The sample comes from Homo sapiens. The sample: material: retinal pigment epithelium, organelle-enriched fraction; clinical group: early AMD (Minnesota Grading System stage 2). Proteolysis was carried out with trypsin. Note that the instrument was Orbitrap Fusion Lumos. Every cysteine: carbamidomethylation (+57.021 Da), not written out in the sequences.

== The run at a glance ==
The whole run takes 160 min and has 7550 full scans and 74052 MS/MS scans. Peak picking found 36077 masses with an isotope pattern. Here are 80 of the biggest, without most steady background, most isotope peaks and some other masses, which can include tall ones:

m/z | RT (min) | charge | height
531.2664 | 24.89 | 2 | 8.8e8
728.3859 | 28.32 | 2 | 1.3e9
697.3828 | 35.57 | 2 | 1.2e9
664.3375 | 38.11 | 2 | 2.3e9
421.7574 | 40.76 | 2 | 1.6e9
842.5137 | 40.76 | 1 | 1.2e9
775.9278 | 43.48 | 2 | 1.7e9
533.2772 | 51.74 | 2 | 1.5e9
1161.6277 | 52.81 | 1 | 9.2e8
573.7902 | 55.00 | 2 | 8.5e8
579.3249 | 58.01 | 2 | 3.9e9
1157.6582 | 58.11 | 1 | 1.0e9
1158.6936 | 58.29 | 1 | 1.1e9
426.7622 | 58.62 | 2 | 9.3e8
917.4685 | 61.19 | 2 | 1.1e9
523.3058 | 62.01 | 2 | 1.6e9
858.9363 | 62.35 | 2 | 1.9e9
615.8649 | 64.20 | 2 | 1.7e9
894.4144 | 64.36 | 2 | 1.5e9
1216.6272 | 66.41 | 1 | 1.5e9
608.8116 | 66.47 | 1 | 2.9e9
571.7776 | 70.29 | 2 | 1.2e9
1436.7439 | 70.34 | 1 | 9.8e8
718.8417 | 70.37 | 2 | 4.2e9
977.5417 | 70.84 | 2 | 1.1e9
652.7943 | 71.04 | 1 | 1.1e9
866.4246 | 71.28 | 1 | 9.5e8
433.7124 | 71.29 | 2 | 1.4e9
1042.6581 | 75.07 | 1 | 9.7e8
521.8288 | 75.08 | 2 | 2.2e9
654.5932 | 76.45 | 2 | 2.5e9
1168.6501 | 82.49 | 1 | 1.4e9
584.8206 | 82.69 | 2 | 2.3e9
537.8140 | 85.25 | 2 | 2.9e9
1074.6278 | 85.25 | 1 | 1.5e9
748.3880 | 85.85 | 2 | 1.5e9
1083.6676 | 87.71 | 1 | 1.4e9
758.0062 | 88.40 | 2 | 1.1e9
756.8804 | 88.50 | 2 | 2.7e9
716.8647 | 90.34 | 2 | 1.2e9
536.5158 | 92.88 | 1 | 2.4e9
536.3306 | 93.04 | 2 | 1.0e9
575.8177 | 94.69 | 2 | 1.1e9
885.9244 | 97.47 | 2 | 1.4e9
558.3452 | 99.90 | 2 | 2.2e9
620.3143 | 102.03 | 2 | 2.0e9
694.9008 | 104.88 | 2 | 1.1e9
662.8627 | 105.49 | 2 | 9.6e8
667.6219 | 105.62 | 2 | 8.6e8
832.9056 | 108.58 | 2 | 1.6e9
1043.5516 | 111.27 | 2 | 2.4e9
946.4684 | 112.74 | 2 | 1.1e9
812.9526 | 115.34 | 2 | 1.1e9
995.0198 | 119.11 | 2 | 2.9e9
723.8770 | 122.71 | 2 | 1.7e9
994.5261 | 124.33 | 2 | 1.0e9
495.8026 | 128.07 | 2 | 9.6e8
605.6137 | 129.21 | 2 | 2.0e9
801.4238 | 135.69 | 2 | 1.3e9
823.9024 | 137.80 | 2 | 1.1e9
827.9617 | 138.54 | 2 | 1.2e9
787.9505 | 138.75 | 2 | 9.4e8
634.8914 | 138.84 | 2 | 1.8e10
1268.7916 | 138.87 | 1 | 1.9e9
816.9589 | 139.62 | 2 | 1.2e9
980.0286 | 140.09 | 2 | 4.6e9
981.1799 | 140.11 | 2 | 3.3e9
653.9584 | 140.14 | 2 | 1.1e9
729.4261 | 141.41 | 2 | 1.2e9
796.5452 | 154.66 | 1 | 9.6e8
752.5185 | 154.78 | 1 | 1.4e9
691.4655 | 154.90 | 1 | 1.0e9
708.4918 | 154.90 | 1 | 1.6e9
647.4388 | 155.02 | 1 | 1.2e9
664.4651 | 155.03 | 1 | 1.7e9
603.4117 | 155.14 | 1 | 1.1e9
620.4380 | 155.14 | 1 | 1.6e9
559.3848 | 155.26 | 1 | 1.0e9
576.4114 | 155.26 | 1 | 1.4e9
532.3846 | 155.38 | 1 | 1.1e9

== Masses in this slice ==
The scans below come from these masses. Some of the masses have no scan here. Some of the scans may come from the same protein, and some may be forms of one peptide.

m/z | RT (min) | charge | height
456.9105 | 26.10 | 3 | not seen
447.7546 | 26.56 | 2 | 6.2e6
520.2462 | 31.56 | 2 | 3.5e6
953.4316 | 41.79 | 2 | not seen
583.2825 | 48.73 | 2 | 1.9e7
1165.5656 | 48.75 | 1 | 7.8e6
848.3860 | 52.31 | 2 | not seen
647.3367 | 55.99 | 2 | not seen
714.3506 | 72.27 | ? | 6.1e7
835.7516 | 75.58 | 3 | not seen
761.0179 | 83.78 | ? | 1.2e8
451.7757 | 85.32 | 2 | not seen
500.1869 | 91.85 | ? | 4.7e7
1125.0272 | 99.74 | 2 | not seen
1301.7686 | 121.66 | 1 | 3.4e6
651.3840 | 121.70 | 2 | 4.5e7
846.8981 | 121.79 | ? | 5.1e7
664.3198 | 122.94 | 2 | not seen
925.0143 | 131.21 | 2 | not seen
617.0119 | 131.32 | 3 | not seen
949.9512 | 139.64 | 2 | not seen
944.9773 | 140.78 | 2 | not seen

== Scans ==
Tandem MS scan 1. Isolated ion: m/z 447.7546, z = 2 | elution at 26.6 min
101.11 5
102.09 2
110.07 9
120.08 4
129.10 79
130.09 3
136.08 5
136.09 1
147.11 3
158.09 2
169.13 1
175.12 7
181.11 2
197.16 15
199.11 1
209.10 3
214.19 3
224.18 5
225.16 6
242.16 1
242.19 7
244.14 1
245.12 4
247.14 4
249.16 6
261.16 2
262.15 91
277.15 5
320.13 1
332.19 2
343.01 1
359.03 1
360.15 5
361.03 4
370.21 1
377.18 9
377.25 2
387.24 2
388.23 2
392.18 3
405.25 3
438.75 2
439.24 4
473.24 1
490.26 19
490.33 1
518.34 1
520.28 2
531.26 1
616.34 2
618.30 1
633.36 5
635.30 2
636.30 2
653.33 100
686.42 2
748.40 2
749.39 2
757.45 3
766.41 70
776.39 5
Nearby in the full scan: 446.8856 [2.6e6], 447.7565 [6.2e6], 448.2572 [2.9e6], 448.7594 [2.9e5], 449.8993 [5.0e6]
Best match: KLYIDSR (very high)
Protein: Vesicle-trafficking protein SEC22b (SEC22B, O75396)
Matched peaks:
| m/z | ion |
|---|---|
| 101.11 | a1 |
| 136.08 | imm(Y) |
| 158.09 | y1-NH3 |
| 175.12 | y1 |
| 214.19 | a2 |
| 224.18 | b2-H2O |
| 225.16 | b2-NH3 |
| 242.19 | b2 |
| 244.14 | y2-H2O |
| 245.12 | y2-NH3 |
| 249.16 | LY-CO internal |
| 262.15 | y2 |
| 277.15 | LY internal |
| 360.15 | y3-NH3 |
| 377.18 | y3 |
| 377.25 | a3 |
| 387.24 | b3-H2O |
| 388.23 | b3-NH3 |
| 392.18 | YID internal |
| 405.25 | b3 |
| 438.75 | p-H2O++ |
| 439.24 | p-NH3++ |
| 473.24 | y4-NH3 |
| 490.26 | y4 |
| 616.34 | b5-NH3 |
| 633.36 | b5 |
| 636.30 | y5-NH3 |
| 653.33 | y5 |
| 748.40 | y6-H2O |
| 766.41 | y6 |

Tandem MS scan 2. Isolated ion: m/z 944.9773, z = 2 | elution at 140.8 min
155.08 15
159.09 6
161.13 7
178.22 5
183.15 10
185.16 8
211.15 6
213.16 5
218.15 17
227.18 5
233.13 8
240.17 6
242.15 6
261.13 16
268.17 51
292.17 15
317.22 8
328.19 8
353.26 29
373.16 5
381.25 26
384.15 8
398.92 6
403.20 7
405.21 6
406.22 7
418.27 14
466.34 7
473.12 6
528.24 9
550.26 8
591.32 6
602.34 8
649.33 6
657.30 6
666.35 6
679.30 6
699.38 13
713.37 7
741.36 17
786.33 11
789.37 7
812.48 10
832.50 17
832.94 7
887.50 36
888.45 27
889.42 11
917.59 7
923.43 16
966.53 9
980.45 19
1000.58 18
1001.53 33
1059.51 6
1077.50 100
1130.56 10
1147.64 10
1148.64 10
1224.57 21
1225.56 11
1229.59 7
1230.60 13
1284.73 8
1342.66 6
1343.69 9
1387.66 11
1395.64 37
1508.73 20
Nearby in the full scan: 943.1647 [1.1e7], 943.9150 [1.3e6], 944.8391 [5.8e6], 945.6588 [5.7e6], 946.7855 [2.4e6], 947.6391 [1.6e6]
Best match: no confident match

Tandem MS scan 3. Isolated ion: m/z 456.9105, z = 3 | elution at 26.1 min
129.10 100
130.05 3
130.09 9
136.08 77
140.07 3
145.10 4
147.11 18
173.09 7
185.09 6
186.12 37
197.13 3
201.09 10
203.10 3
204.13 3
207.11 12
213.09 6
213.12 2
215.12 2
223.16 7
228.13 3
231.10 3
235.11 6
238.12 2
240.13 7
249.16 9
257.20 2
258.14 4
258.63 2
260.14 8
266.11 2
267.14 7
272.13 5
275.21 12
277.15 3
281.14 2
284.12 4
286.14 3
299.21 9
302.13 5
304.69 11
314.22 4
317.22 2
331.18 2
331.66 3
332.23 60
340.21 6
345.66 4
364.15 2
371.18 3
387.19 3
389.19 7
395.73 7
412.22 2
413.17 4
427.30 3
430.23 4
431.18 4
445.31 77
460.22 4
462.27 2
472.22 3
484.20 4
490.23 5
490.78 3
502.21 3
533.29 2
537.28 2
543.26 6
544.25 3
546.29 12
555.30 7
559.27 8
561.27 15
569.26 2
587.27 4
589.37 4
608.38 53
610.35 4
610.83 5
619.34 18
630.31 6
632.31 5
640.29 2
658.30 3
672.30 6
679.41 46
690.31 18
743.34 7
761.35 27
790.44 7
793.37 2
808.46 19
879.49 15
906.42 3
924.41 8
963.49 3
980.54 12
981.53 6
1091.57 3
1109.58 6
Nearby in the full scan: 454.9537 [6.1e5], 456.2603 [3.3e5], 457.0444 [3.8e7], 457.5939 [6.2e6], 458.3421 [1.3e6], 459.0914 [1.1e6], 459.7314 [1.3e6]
Best match: MKETAEAYLGKK (very high)
Protein: Endoplasmic reticulum chaperone BiP (HSPA5, P11021)
Matched peaks:
| m/z | ion |
|---|---|
| 129.10 | y1-H2O |
| 130.09 | y1-NH3 |
| 136.08 | imm(Y) |
| 145.10 | TA-CO internal |
| 147.11 | y1 |
| 173.09 | TA internal |
| 186.12 | GK internal |
| 201.09 | AE internal |
| 203.10 | ET-CO internal |
| 207.11 | AY-CO internal |
| 213.09 | ET-H2O internal |
| 223.16 | y4++ |
| 231.10 | ET internal |
| 235.11 | AY internal |
| 249.16 | YL-CO internal |
| 257.20 | y2-H2O |
| 260.14 | b2 |
| 275.21 | y2 |
| 277.15 | YL internal |
| 281.14 | b5++ |
| 284.12 | ETA-H2O internal |
| 299.21 | LGK internal |
| 302.13 | ETA internal |
| 304.69 | y5++ |
| 314.22 | y3-H2O |
| 332.23 | y3 |
| 340.21 | y6++ |
| 345.66 | b6++ |
| 364.15 | EAY internal |
| 371.18 | b3-H2O |
| 389.19 | b3 |
| 395.73 | y7-H2O++ |
| 427.30 | y4-H2O |
| 430.23 | KETA internal |
| 431.18 | ETAE internal |
| 445.31 | y4 |
| 462.27 | YLGK internal |
| 472.22 | b4-H2O |
| 490.23 | b4 |
| 490.78 | y9++ |
| 543.26 | b5-H2O |
| 546.29 | y10-H2O++ |
| 555.30 | y10++ |
| 561.27 | b5 |
| 608.38 | y5 |
| 610.83 | y11-NH3++ |
| 619.34 | y11++ |
| 672.30 | b6-H2O |
| 679.41 | y6 |
| 690.31 | b6 |
| 743.34 | b7-H2O |
| 761.35 | b7 |
| 790.44 | y7-H2O |
| 808.46 | y7 |
| 879.49 | y8 |
| 924.41 | b8 |
| 980.54 | y9 |
| 1091.57 | y10-H2O |
| 1109.58 | y10 |

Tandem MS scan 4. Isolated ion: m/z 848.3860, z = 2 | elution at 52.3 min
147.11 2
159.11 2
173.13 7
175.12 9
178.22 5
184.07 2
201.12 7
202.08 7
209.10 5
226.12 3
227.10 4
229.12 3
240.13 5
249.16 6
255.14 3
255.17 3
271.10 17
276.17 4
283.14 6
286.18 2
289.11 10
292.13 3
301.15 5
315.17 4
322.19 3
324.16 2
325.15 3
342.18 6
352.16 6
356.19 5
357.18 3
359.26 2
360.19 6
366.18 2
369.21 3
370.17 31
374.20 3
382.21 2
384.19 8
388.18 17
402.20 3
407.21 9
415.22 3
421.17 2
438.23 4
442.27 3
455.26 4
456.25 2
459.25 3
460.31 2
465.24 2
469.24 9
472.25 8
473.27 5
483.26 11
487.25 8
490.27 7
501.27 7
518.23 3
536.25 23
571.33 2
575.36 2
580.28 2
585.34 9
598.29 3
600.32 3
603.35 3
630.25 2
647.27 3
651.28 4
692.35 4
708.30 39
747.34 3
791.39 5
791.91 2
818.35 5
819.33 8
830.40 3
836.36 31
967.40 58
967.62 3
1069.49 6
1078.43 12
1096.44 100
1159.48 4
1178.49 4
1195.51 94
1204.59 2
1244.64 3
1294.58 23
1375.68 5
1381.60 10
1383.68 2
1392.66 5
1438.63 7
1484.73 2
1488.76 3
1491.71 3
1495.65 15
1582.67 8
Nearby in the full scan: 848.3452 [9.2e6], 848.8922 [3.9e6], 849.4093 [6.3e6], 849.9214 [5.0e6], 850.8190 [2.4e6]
Best match: ISGGSVVEMQGDEMTR (very high)
Protein: Isocitrate dehydrogenase [NADP] cytoplasmic (IDH1, O75874)
Matched peaks:
| m/z | ion |
|---|---|
| 173.13 | a2 |
| 175.12 | y1 |
| 184.07 | SGG-H2O internal |
| 201.12 | b2 |
| 202.08 | SGG internal |
| 229.12 | VE internal |
| 240.13 | b3-H2O |
| 276.17 | y2 |
| 286.18 | SVV internal |
| 289.11 | SGGS internal |
| 301.15 | GGSV internal |
| 315.17 | b4 |
| 374.20 | a5 |
| 384.19 | b5-H2O |
| 402.20 | b5 |
| 407.21 | y3 |
| 473.27 | a6 |
| 483.26 | b6-H2O |
| 501.27 | b6 |
| 536.25 | y4 |
| 651.28 | y5 |
| 708.30 | y6 |
| 818.35 | y7-H2O |
| 819.33 | y7-NH3 |
| 836.36 | y7 |
| 967.40 | y8 |
| 1078.43 | y9-H2O |
| 1096.44 | y9 |
| 1178.49 | y10-NH3 |
| 1195.51 | y10 |
| 1294.58 | y11 |
| 1381.60 | y12 |
| 1438.63 | y13 |
| 1495.65 | y14 |
| 1582.67 | y15 |

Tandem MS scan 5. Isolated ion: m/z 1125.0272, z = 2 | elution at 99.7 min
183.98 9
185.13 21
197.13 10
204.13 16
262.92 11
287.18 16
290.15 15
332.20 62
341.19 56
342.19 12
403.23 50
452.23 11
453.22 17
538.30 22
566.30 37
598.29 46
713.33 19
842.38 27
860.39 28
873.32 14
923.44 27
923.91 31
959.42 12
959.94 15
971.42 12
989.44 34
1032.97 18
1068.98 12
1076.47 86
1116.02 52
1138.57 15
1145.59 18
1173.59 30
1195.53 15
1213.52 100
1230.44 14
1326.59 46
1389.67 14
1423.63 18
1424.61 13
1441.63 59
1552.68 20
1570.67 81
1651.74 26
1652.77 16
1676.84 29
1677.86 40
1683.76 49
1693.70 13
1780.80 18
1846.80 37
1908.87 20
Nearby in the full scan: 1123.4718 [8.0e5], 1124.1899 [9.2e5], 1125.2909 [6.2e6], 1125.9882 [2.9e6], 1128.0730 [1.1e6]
Best match: LAFAYLEDLHSEFDEQHGK (very high)
Protein: Vesicle-trafficking protein SEC22b (SEC22B, O75396)
Matched peaks:
| m/z | ion |
|---|---|
| 185.13 | b2 |
| 204.13 | y2 |
| 290.15 | AFA internal |
| 332.20 | b3 |
| 341.19 | y3 |
| 403.23 | b4 |
| 452.23 | y4-NH3 |
| 538.30 | a5 |
| 566.30 | b5 |
| 598.29 | y5 |
| 713.33 | y6 |
| 842.38 | y14++ |
| 860.39 | y7 |
| 923.44 | b8 |
| 923.91 | y15++ |
| 971.42 | y8-H2O |
| 989.44 | y8 |
| 1032.97 | y17++ |
| 1076.47 | y9 |
| 1116.02 | p-H2O++ |
| 1173.59 | b10 |
| 1213.52 | y10 |
| 1389.67 | b12 |
| 1423.63 | y12-H2O |
| 1424.61 | y12-NH3 |
| 1441.63 | y12 |
| 1552.68 | y13-H2O |
| 1570.67 | y13 |
| 1683.76 | y14 |
| 1780.80 | b15 |
| 1908.87 | b16 |

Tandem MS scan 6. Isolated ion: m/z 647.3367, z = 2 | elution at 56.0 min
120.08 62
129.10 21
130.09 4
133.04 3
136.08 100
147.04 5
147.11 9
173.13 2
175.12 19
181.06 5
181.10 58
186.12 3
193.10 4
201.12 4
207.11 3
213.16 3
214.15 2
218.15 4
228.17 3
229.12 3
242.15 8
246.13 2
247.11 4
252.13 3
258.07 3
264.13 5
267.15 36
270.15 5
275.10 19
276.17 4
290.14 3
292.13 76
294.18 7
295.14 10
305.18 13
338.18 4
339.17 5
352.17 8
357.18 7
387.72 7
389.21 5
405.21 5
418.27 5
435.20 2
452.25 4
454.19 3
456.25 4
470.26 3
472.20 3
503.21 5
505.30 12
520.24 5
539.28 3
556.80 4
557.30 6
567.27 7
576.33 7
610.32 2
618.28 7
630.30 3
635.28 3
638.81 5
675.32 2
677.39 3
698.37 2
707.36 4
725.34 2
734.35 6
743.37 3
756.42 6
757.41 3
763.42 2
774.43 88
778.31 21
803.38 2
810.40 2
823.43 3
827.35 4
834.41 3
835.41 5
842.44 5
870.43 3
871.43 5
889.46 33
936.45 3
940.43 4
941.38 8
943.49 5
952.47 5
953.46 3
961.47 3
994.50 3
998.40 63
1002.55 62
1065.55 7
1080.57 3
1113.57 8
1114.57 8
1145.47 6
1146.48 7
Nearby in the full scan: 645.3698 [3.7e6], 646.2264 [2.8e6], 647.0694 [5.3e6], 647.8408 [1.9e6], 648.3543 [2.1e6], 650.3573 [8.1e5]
Best match: YQLDPTASISAK (very high)
Protein: Non-selective voltage-gated ion channel VDAC2 (VDAC2, P45880)
Matched peaks:
| m/z | ion |
|---|---|
| 129.10 | y1-H2O |
| 130.09 | y1-NH3 |
| 136.08 | imm(Y) |
| 147.11 | y1 |
| 201.12 | y2-NH3 |
| 214.15 | QL-CO internal |
| 218.15 | y2 |
| 229.12 | LD internal |
| 242.15 | QL internal |
| 252.13 | PTA-H2O internal |
| 264.13 | a2 |
| 270.15 | PTA internal |
| 275.10 | b2-NH3 |
| 292.13 | b2 |
| 305.18 | y3 |
| 357.18 | QLD internal |
| 387.72 | y8++ |
| 405.21 | b3 |
| 418.27 | y4 |
| 470.26 | PTASI internal |
| 503.21 | b4-NH3 |
| 505.30 | y5 |
| 520.24 | b4 |
| 556.80 | y11-H2O++ |
| 557.30 | y11-NH3++ |
| 576.33 | y6 |
| 677.39 | y7 |
| 756.42 | y8-H2O |
| 757.41 | y8-NH3 |
| 774.43 | y8 |
| 889.46 | y9 |
| 1002.55 | y10 |
| 1113.57 | y11-NH3 |
| 1114.57 | y11-NH3 13C |
Probably co-isolated: FFGYCNDVDR, 2+, precursor 646.77. Ions: y1 175.12, y2 290.14, b2 295.14, b3 352.17, y3 389.21, y5 618.28, y6 778.31, y7 941.38, y8 998.40, y9 1145.47

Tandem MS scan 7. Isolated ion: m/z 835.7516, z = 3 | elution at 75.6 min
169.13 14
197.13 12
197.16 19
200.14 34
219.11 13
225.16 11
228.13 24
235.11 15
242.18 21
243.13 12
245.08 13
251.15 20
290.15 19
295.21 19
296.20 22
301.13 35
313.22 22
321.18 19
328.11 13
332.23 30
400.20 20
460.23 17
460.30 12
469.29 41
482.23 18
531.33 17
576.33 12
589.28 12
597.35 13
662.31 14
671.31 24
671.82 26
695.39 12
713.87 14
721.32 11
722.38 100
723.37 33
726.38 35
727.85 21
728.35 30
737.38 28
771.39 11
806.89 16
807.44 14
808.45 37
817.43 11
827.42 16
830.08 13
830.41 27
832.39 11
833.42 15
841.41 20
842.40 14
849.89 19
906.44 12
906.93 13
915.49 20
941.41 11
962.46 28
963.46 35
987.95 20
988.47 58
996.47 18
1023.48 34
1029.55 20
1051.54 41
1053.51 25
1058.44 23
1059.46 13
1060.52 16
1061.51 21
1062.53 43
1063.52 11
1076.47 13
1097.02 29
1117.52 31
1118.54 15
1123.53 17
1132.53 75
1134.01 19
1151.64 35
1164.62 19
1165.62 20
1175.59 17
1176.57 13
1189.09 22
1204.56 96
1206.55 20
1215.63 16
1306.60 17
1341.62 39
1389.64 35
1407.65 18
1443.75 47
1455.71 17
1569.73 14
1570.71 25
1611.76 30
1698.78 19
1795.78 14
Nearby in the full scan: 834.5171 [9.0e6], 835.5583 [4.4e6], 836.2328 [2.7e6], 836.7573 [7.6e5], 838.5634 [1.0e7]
Best match: KLAFAYLEDLHSEFDEQHGKK (very high)
Protein: Vesicle-trafficking protein SEC22b (SEC22B, O75396)
Matched peaks:
| m/z | ion |
|---|---|
| 225.16 | b2-NH3 |
| 242.18 | b2 |
| 290.15 | AFA internal |
| 295.21 | b3-H2O |
| 296.20 | b3-NH3 |
| 313.22 | b3 |
| 332.23 | y3 |
| 460.30 | b4 |
| 469.29 | y4 |
| 531.33 | b5 |
| 597.35 | y5 |
| 662.31 | y11-H2O++ |
| 671.31 | y11++ |
| 726.38 | y6 |
| 727.85 | y12++ |
| 728.35 | y12++ 13C |
| 830.08 | p-NH3+++ |
| 830.41 | p-NH3+++ 13C |
| 841.41 | y7 |
| 849.89 | y14++ |
| 906.44 | y15++ |
| 987.95 | y16++ |
| 988.47 | y8 |
| 1023.48 | y17++ |
| 1051.54 | b9 |
| 1097.02 | y18++ |
| 1117.52 | y9 |
| 1123.53 | y19-H2O++ |
| 1132.53 | y19++ |
| 1164.62 | b10 |
| 1165.62 | b10 13C |
| 1189.09 | y20++ |
| 1204.56 | y10 |
| 1341.62 | y11 |
| 1569.73 | y13 |
| 1698.78 | y14 |

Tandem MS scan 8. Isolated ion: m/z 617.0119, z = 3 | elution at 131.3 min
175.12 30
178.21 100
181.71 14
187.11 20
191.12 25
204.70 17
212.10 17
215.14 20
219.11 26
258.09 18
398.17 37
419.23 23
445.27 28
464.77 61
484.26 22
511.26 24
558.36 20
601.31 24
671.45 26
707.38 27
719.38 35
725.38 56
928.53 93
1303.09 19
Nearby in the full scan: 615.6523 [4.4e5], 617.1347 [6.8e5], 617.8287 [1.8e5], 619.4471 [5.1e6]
Best match: LTLPNGEPVPCLLLANK (high)
Protein: Ras-related protein Rab-7L1 (RAB29, O14966)
Matched peaks:
| m/z | ion |
|---|---|
| 212.10 | PN internal |
| 215.14 | b2 |
| 258.09 | PC internal |
| 398.17 | PNGE internal |
| 445.27 | y4 |
| 464.77 | y8++ |
| 484.26 | PCLL internal |
| 558.36 | y5 |
| 671.45 | y6 |
| 725.38 | b7 |
| 928.53 | y8 |

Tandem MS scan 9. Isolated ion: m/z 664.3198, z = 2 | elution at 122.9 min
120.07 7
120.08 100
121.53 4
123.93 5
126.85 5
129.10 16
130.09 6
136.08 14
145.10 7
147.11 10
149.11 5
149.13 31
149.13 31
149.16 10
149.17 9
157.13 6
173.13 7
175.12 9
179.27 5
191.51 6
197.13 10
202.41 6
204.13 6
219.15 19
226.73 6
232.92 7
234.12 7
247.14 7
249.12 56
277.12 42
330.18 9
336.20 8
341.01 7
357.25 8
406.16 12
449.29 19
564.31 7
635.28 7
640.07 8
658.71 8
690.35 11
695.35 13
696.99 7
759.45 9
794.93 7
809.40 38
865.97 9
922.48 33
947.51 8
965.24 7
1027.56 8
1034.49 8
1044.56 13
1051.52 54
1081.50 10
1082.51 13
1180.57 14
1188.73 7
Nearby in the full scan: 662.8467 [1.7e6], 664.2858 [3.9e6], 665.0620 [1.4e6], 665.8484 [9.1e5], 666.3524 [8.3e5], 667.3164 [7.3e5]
Best match: FEELNMDLFR[Methyl] (low) or FEELNMD[Methyl]LFR (very low)
Too few site-determining ions to place the modification firmly.
Protein: Endoplasmic reticulum chaperone BiP (HSPA5, P11021), if the peptide is right
Matched peaks (top candidate):
| m/z | ion |
|---|---|
| 120.08 | imm(F) |
| 249.12 | a2 |
| 277.12 | b2 |
| 336.20 | y2 |
| 406.16 | b3 |
| 449.29 | y3 |
| 564.31 | y4 |
| 695.35 | y5 |
| 809.40 | y6 |
| 922.48 | y7 |
| 1034.49 | y8-NH3 |
| 1051.52 | y8 |
| 1180.57 | y9 |

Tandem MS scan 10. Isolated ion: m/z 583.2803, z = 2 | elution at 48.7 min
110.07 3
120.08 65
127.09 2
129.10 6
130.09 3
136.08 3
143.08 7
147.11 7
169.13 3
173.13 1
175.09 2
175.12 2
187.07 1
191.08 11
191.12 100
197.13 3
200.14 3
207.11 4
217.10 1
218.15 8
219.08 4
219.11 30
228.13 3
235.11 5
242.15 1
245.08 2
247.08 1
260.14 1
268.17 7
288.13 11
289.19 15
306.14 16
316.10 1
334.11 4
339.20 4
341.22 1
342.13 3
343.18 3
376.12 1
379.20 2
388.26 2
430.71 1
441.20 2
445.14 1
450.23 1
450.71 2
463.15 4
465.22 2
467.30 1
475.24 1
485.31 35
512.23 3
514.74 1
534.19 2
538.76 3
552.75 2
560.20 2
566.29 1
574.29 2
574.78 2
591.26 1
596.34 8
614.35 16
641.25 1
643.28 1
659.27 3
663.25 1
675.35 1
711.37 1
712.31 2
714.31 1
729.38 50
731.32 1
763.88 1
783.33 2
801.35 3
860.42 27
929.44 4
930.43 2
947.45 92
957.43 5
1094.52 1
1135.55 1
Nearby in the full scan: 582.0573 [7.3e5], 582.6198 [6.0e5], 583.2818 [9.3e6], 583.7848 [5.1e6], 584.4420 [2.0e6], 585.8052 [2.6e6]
Best match: AFSMDEPVAAK (very high)
Protein: G-protein coupled receptor family C group 5 member C (GPRC5C, Q9NQ84)
Matched peaks:
| m/z | ion |
|---|---|
| 120.08 | imm(F) |
| 129.10 | y1-H2O |
| 130.09 | y1-NH3 |
| 143.08 | AA internal |
| 147.11 | y1 |
| 169.13 | PV-CO internal |
| 191.08 | SM-CO internal |
| 191.12 | a2 |
| 197.13 | PV internal |
| 200.14 | y2-H2O |
| 207.11 | FS-CO internal |
| 217.10 | FS-H2O internal |
| 218.15 | y2 |
| 219.08 | SM internal |
| 219.11 | b2 |
| 235.11 | FS internal |
| 242.15 | VAA internal |
| 245.08 | DE internal |
| 247.08 | MD internal |
| 268.17 | PVA internal |
| 288.13 | b3-H2O |
| 289.19 | y3 |
| 306.14 | b3 |
| 316.10 | SMD-H2O internal |
| 334.11 | SMD internal |
| 339.20 | PVAA internal |
| 342.13 | DEP internal |
| 376.12 | MDE internal |
| 388.26 | y4 |
| 430.71 | y8++ |
| 441.20 | DEPV internal |
| 463.15 | SMDE internal |
| 465.22 | y9-H2O++ |
| 485.31 | y5 |
| 538.76 | y10-H2O++ |
| 596.34 | y6-H2O |
| 614.35 | y6 |
| 663.25 | b6-H2O |
| 711.37 | y7-H2O |
| 729.38 | y7 |
| 860.42 | y8 |
| 929.44 | y9-H2O |
| 930.43 | y9-NH3 |
| 947.45 | y9 |
| 1094.52 | y10 |

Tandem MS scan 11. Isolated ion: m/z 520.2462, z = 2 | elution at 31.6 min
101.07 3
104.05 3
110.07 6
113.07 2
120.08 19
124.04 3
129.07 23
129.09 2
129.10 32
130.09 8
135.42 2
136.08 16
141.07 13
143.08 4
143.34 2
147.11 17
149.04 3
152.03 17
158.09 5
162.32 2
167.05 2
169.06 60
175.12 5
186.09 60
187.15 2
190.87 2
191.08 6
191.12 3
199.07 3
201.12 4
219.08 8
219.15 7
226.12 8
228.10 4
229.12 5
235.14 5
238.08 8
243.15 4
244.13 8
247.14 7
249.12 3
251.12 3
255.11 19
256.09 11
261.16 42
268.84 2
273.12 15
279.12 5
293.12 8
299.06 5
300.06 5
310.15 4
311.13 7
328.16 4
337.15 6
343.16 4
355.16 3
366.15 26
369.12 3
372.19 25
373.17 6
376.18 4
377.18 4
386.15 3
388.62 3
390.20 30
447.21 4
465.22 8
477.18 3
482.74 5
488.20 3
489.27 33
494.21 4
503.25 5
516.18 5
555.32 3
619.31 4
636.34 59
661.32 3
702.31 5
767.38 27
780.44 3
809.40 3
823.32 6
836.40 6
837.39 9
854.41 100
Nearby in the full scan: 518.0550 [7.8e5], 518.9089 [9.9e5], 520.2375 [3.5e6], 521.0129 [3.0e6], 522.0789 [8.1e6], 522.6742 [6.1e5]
Best match: GQSMFVENK (very high)
Protein: G-protein coupled receptor family C group 5 member C (GPRC5C, Q9NQ84)
Matched peaks:
| m/z | ion |
|---|---|
| 101.07 | imm(Q) |
| 104.05 | imm(M) |
| 120.08 | imm(F) |
| 129.10 | y1-H2O |
| 130.09 | y1-NH3 |
| 147.11 | y1 |
| 158.09 | a2 |
| 169.06 | b2-NH3 |
| 186.09 | b2 |
| 191.08 | SM-CO internal |
| 201.12 | VE-CO internal |
| 219.08 | SM internal |
| 219.15 | FV-CO internal |
| 229.12 | VE internal |
| 243.15 | y2-H2O |
| 244.13 | y2-NH3 |
| 247.14 | FV internal |
| 251.12 | MF-CO internal |
| 255.11 | b3-H2O |
| 256.09 | b3-NH3 |
| 261.16 | y2 |
| 273.12 | b3 |
| 279.12 | MF internal |
| 343.16 | VEN internal |
| 366.15 | SMF internal |
| 372.19 | y3-H2O |
| 373.17 | y3-NH3 |
| 376.18 | FVE internal |
| 386.15 | b4-H2O |
| 390.20 | y3 |
| 465.22 | SMFV internal |
| 482.74 | y8-H2O++ |
| 489.27 | y4 |
| 619.31 | y5-NH3 |
| 636.34 | y5 |
| 767.38 | y6 |
| 836.40 | y7-H2O |
| 837.39 | y7-NH3 |
| 854.41 | y7 |

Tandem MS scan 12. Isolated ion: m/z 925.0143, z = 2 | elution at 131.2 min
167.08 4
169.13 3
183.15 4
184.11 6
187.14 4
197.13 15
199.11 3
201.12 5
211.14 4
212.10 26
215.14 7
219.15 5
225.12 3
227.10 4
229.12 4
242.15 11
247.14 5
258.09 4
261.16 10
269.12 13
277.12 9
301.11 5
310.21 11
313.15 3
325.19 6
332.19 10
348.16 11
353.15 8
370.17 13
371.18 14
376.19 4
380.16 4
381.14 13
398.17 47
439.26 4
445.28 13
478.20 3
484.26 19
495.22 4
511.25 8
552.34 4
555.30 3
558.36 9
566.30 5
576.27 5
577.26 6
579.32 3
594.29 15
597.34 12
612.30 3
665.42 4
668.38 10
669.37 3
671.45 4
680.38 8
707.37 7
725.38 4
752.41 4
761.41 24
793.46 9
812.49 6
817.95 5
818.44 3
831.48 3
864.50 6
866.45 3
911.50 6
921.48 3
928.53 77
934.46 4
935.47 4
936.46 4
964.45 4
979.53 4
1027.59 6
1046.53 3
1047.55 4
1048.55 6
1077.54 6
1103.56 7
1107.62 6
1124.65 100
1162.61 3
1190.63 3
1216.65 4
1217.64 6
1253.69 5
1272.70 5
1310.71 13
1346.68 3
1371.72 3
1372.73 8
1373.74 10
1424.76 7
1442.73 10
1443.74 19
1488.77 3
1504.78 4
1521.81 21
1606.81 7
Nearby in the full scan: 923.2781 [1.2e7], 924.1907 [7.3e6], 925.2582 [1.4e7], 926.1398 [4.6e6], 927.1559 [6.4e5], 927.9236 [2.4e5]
Same neutral mass as scan 8, at another charge and at about the same time. Shared peaks include that scan's b2, b7, y4, y5, y6 and y8.
Best match: LTLPNGEPVPCLLLANK (very high)
Protein: Ras-related protein Rab-7L1 (RAB29, O14966)
Matched peaks:
| m/z | ion |
|---|---|
| 183.15 | LP-CO internal |
| 184.11 | PN-CO internal |
| 187.14 | a2 |
| 197.13 | b2-H2O |
| 199.11 | EP-CO internal |
| 211.14 | LP internal |
| 212.10 | PN internal |
| 215.14 | b2 |
| 227.10 | EP internal |
| 258.09 | PC internal |
| 261.16 | y2 |
| 269.12 | PNG internal |
| 301.11 | NGE internal |
| 310.21 | b3-H2O |
| 325.19 | LPN internal |
| 332.19 | y3 |
| 371.18 | PCL internal |
| 398.17 | PNGE internal |
| 445.28 | y4 |
| 484.26 | PCLL internal |
| 495.22 | PNGEP internal |
| 558.36 | y5 |
| 579.32 | b6-NH3 |
| 594.29 | PNGEPV internal |
| 597.34 | PCLLL internal |
| 668.38 | PCLLLA internal |
| 671.45 | y6 |
| 680.38 | PVPCLL internal |
| 707.37 | b7-H2O |
| 725.38 | b7 |
| 752.41 | y14-H2O++ |
| 761.41 | y14++ |
| 817.95 | y15++ |
| 831.48 | y7 |
| 911.50 | y8-NH3 |
| 928.53 | y8 |
| 1027.59 | y9 |
| 1107.62 | y10-NH3 |
| 1124.65 | y10 |
| 1253.69 | y11 |
| 1310.71 | y12 |
| 1424.76 | y13 |
| 1504.78 | y14-NH3 |
| 1521.81 | y14 |

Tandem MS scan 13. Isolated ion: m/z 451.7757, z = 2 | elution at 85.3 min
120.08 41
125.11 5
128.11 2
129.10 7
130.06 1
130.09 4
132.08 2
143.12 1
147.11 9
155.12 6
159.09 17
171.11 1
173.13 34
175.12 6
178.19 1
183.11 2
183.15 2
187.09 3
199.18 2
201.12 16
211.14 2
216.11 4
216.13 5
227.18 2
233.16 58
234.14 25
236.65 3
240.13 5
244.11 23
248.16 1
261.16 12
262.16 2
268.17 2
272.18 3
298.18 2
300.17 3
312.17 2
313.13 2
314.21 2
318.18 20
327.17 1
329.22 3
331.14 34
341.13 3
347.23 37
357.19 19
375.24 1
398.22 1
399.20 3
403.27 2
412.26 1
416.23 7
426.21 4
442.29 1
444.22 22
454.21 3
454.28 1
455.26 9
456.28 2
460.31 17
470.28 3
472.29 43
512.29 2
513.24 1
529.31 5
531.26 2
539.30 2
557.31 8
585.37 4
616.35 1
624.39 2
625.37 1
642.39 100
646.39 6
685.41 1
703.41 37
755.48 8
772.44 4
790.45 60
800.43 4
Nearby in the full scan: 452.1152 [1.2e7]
Best match: FIGLPLSR (very high)
Protein: Ceramide synthase 4 (CERS4, Q9HA82)
Matched peaks:
| m/z | ion |
|---|---|
| 120.08 | imm(F) |
| 175.12 | y1 |
| 233.16 | a2 |
| 236.65 | y4++ |
| 261.16 | b2 |
| 268.17 | GLP internal |
| 298.18 | PLS internal |
| 300.17 | b3-H2O |
| 318.18 | b3 |
| 375.24 | y3 |
| 454.28 | y4-H2O |
| 455.26 | y4-NH3 |
| 472.29 | y4 |
| 585.37 | y5 |
| 624.39 | y6-H2O |
| 642.39 | y6 |
| 755.48 | y7 |

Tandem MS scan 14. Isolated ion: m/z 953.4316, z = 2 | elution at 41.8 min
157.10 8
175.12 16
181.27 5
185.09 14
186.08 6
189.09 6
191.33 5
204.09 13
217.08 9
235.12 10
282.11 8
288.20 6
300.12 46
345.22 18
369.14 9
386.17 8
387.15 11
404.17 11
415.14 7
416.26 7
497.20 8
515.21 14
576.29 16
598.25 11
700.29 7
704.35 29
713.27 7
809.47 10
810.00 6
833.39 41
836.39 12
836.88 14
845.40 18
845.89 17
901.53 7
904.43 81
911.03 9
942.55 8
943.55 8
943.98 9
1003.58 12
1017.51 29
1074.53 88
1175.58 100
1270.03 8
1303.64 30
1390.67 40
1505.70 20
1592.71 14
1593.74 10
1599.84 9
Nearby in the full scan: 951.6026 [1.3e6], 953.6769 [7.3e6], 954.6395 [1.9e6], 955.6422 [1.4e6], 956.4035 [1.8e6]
Best match: TDPSDSQTGLAEQCAGIR (very high)
Protein: Cyclin-dependent kinase inhibitor 1B (CDKN1B, P46527)
Matched peaks:
| m/z | ion |
|---|---|
| 157.10 | PS-CO internal |
| 175.12 | y1 |
| 185.09 | PS internal |
| 189.09 | a2 |
| 217.08 | b2 |
| 282.11 | DPS-H2O internal |
| 288.20 | y2 |
| 300.12 | DPS internal |
| 345.22 | y3 |
| 387.15 | PSDS internal |
| 415.14 | DPSD internal |
| 416.26 | y4 |
| 515.21 | PSDSQ internal |
| 576.29 | y5 |
| 704.35 | y6 |
| 713.27 | b7-H2O |
| 833.39 | y7 |
| 836.39 | y16-H2O++ |
| 836.88 | y16-NH3++ |
| 845.40 | y16++ |
| 904.43 | y8 |
| 1017.51 | y9 |
| 1074.53 | y10 |
| 1175.58 | y11 |
| 1303.64 | y12 |
| 1390.67 | y13 |
| 1505.70 | y14 |

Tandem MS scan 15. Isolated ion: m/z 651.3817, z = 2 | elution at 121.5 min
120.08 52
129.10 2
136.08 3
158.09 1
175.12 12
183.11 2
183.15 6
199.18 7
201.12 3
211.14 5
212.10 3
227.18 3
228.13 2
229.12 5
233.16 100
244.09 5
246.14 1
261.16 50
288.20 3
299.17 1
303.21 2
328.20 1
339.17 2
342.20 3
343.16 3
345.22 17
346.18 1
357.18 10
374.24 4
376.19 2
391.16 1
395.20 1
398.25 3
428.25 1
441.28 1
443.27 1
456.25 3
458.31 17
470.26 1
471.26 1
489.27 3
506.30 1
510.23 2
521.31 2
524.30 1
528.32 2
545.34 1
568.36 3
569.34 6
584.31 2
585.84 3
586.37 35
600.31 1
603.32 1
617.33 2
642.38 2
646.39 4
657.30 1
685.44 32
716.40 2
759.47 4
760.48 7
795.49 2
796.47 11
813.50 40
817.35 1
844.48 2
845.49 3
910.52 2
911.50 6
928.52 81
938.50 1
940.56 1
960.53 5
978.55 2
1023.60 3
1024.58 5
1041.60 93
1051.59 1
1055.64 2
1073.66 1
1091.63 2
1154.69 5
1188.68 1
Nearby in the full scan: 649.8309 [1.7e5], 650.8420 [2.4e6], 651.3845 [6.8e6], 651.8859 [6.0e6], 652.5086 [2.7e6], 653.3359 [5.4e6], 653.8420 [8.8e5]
Best match: FLLDQVQLGLR (very high)
Protein: Tetraspanin-10 (TSPAN10, Q9H1Z9)
Matched peaks:
| m/z | ion |
|---|---|
| 120.08 | imm(F) |
| 158.09 | y1-NH3 |
| 175.12 | y1 |
| 199.18 | LL-CO internal |
| 201.12 | LD-CO internal |
| 227.18 | LL internal |
| 228.13 | QV internal |
| 229.12 | LD internal |
| 233.16 | a2 |
| 244.09 | DQ internal |
| 261.16 | b2 |
| 288.20 | y2 |
| 299.17 | QLG internal |
| 328.20 | y3-NH3 |
| 342.20 | LLD internal |
| 343.16 | DQV internal |
| 345.22 | y3 |
| 357.18 | LDQ internal |
| 374.24 | b3 |
| 441.28 | y4-NH3 |
| 456.25 | y8-NH3++ |
| 458.31 | y4 |
| 471.26 | b4-H2O |
| 489.27 | b4 |
| 521.31 | y9++ |
| 569.34 | y5-NH3 |
| 586.37 | y5 |
| 617.33 | b5 |
| 642.38 | p-H2O++ |
| 685.44 | y6 |
| 716.40 | b6 |
| 796.47 | y7-NH3 |
| 813.50 | y7 |
| 911.50 | y8-NH3 |
| 928.52 | y8 |
| 1023.60 | y9-H2O |
| 1024.58 | y9-NH3 |
| 1041.60 | y9 |
| 1154.69 | y10 |

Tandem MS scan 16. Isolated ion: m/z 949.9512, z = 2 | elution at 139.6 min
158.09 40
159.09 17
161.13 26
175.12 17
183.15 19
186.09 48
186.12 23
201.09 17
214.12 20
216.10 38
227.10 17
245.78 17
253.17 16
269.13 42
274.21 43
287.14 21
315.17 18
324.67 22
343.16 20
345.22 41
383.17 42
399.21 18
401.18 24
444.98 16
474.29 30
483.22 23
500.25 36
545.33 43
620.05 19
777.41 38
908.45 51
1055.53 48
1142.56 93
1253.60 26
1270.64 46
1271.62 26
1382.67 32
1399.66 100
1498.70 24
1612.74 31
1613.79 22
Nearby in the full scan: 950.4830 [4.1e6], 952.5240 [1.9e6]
Best match: unidentified

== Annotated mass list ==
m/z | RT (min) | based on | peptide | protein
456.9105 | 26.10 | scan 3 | MKETAEAYLGKK | HSPA5
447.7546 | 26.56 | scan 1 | KLYIDSR | SEC22B
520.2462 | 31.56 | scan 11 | GQSMFVENK | GPRC5C
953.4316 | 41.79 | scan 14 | TDPSDSQTGLAEQCAGIR | CDKN1B
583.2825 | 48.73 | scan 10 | AFSMDEPVAAK | GPRC5C
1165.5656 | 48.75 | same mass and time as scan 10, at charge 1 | AFSMDEPVAAK | GPRC5C
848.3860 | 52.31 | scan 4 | ISGGSVVEMQGDEMTR | IDH1
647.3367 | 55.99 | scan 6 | YQLDPTASISAK | VDAC2
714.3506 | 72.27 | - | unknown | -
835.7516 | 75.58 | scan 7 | KLAFAYLEDLHSEFDEQHGKK | SEC22B
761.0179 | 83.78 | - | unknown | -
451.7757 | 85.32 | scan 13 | FIGLPLSR | CERS4
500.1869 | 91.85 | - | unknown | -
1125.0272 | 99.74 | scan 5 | LAFAYLEDLHSEFDEQHGK | SEC22B
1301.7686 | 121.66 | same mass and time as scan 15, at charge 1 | FLLDQVQLGLR | TSPAN10
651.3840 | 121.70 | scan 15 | FLLDQVQLGLR | TSPAN10
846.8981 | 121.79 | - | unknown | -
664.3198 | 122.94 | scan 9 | FEELNMDLFR[Methyl] (uncertain) | HSPA5, if the peptide is right
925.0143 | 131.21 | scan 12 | LTLPNGEPVPCLLLANK | RAB29
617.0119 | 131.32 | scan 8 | LTLPNGEPVPCLLLANK | RAB29
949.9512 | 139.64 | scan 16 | unknown | -
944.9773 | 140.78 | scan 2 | unknown | -

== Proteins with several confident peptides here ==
- Scans 1, 5 and 7: 3 peptides of Vesicle-trafficking protein SEC22b (SEC22B, O75396). These scans cover residues 82-102 and 124-130 of its 215 residues.
- Scans 10 and 11: 2 peptides of G-protein coupled receptor family C group 5 member C (GPRC5C, Q9NQ84). These scans cover residues 333-352 of its 441 residues.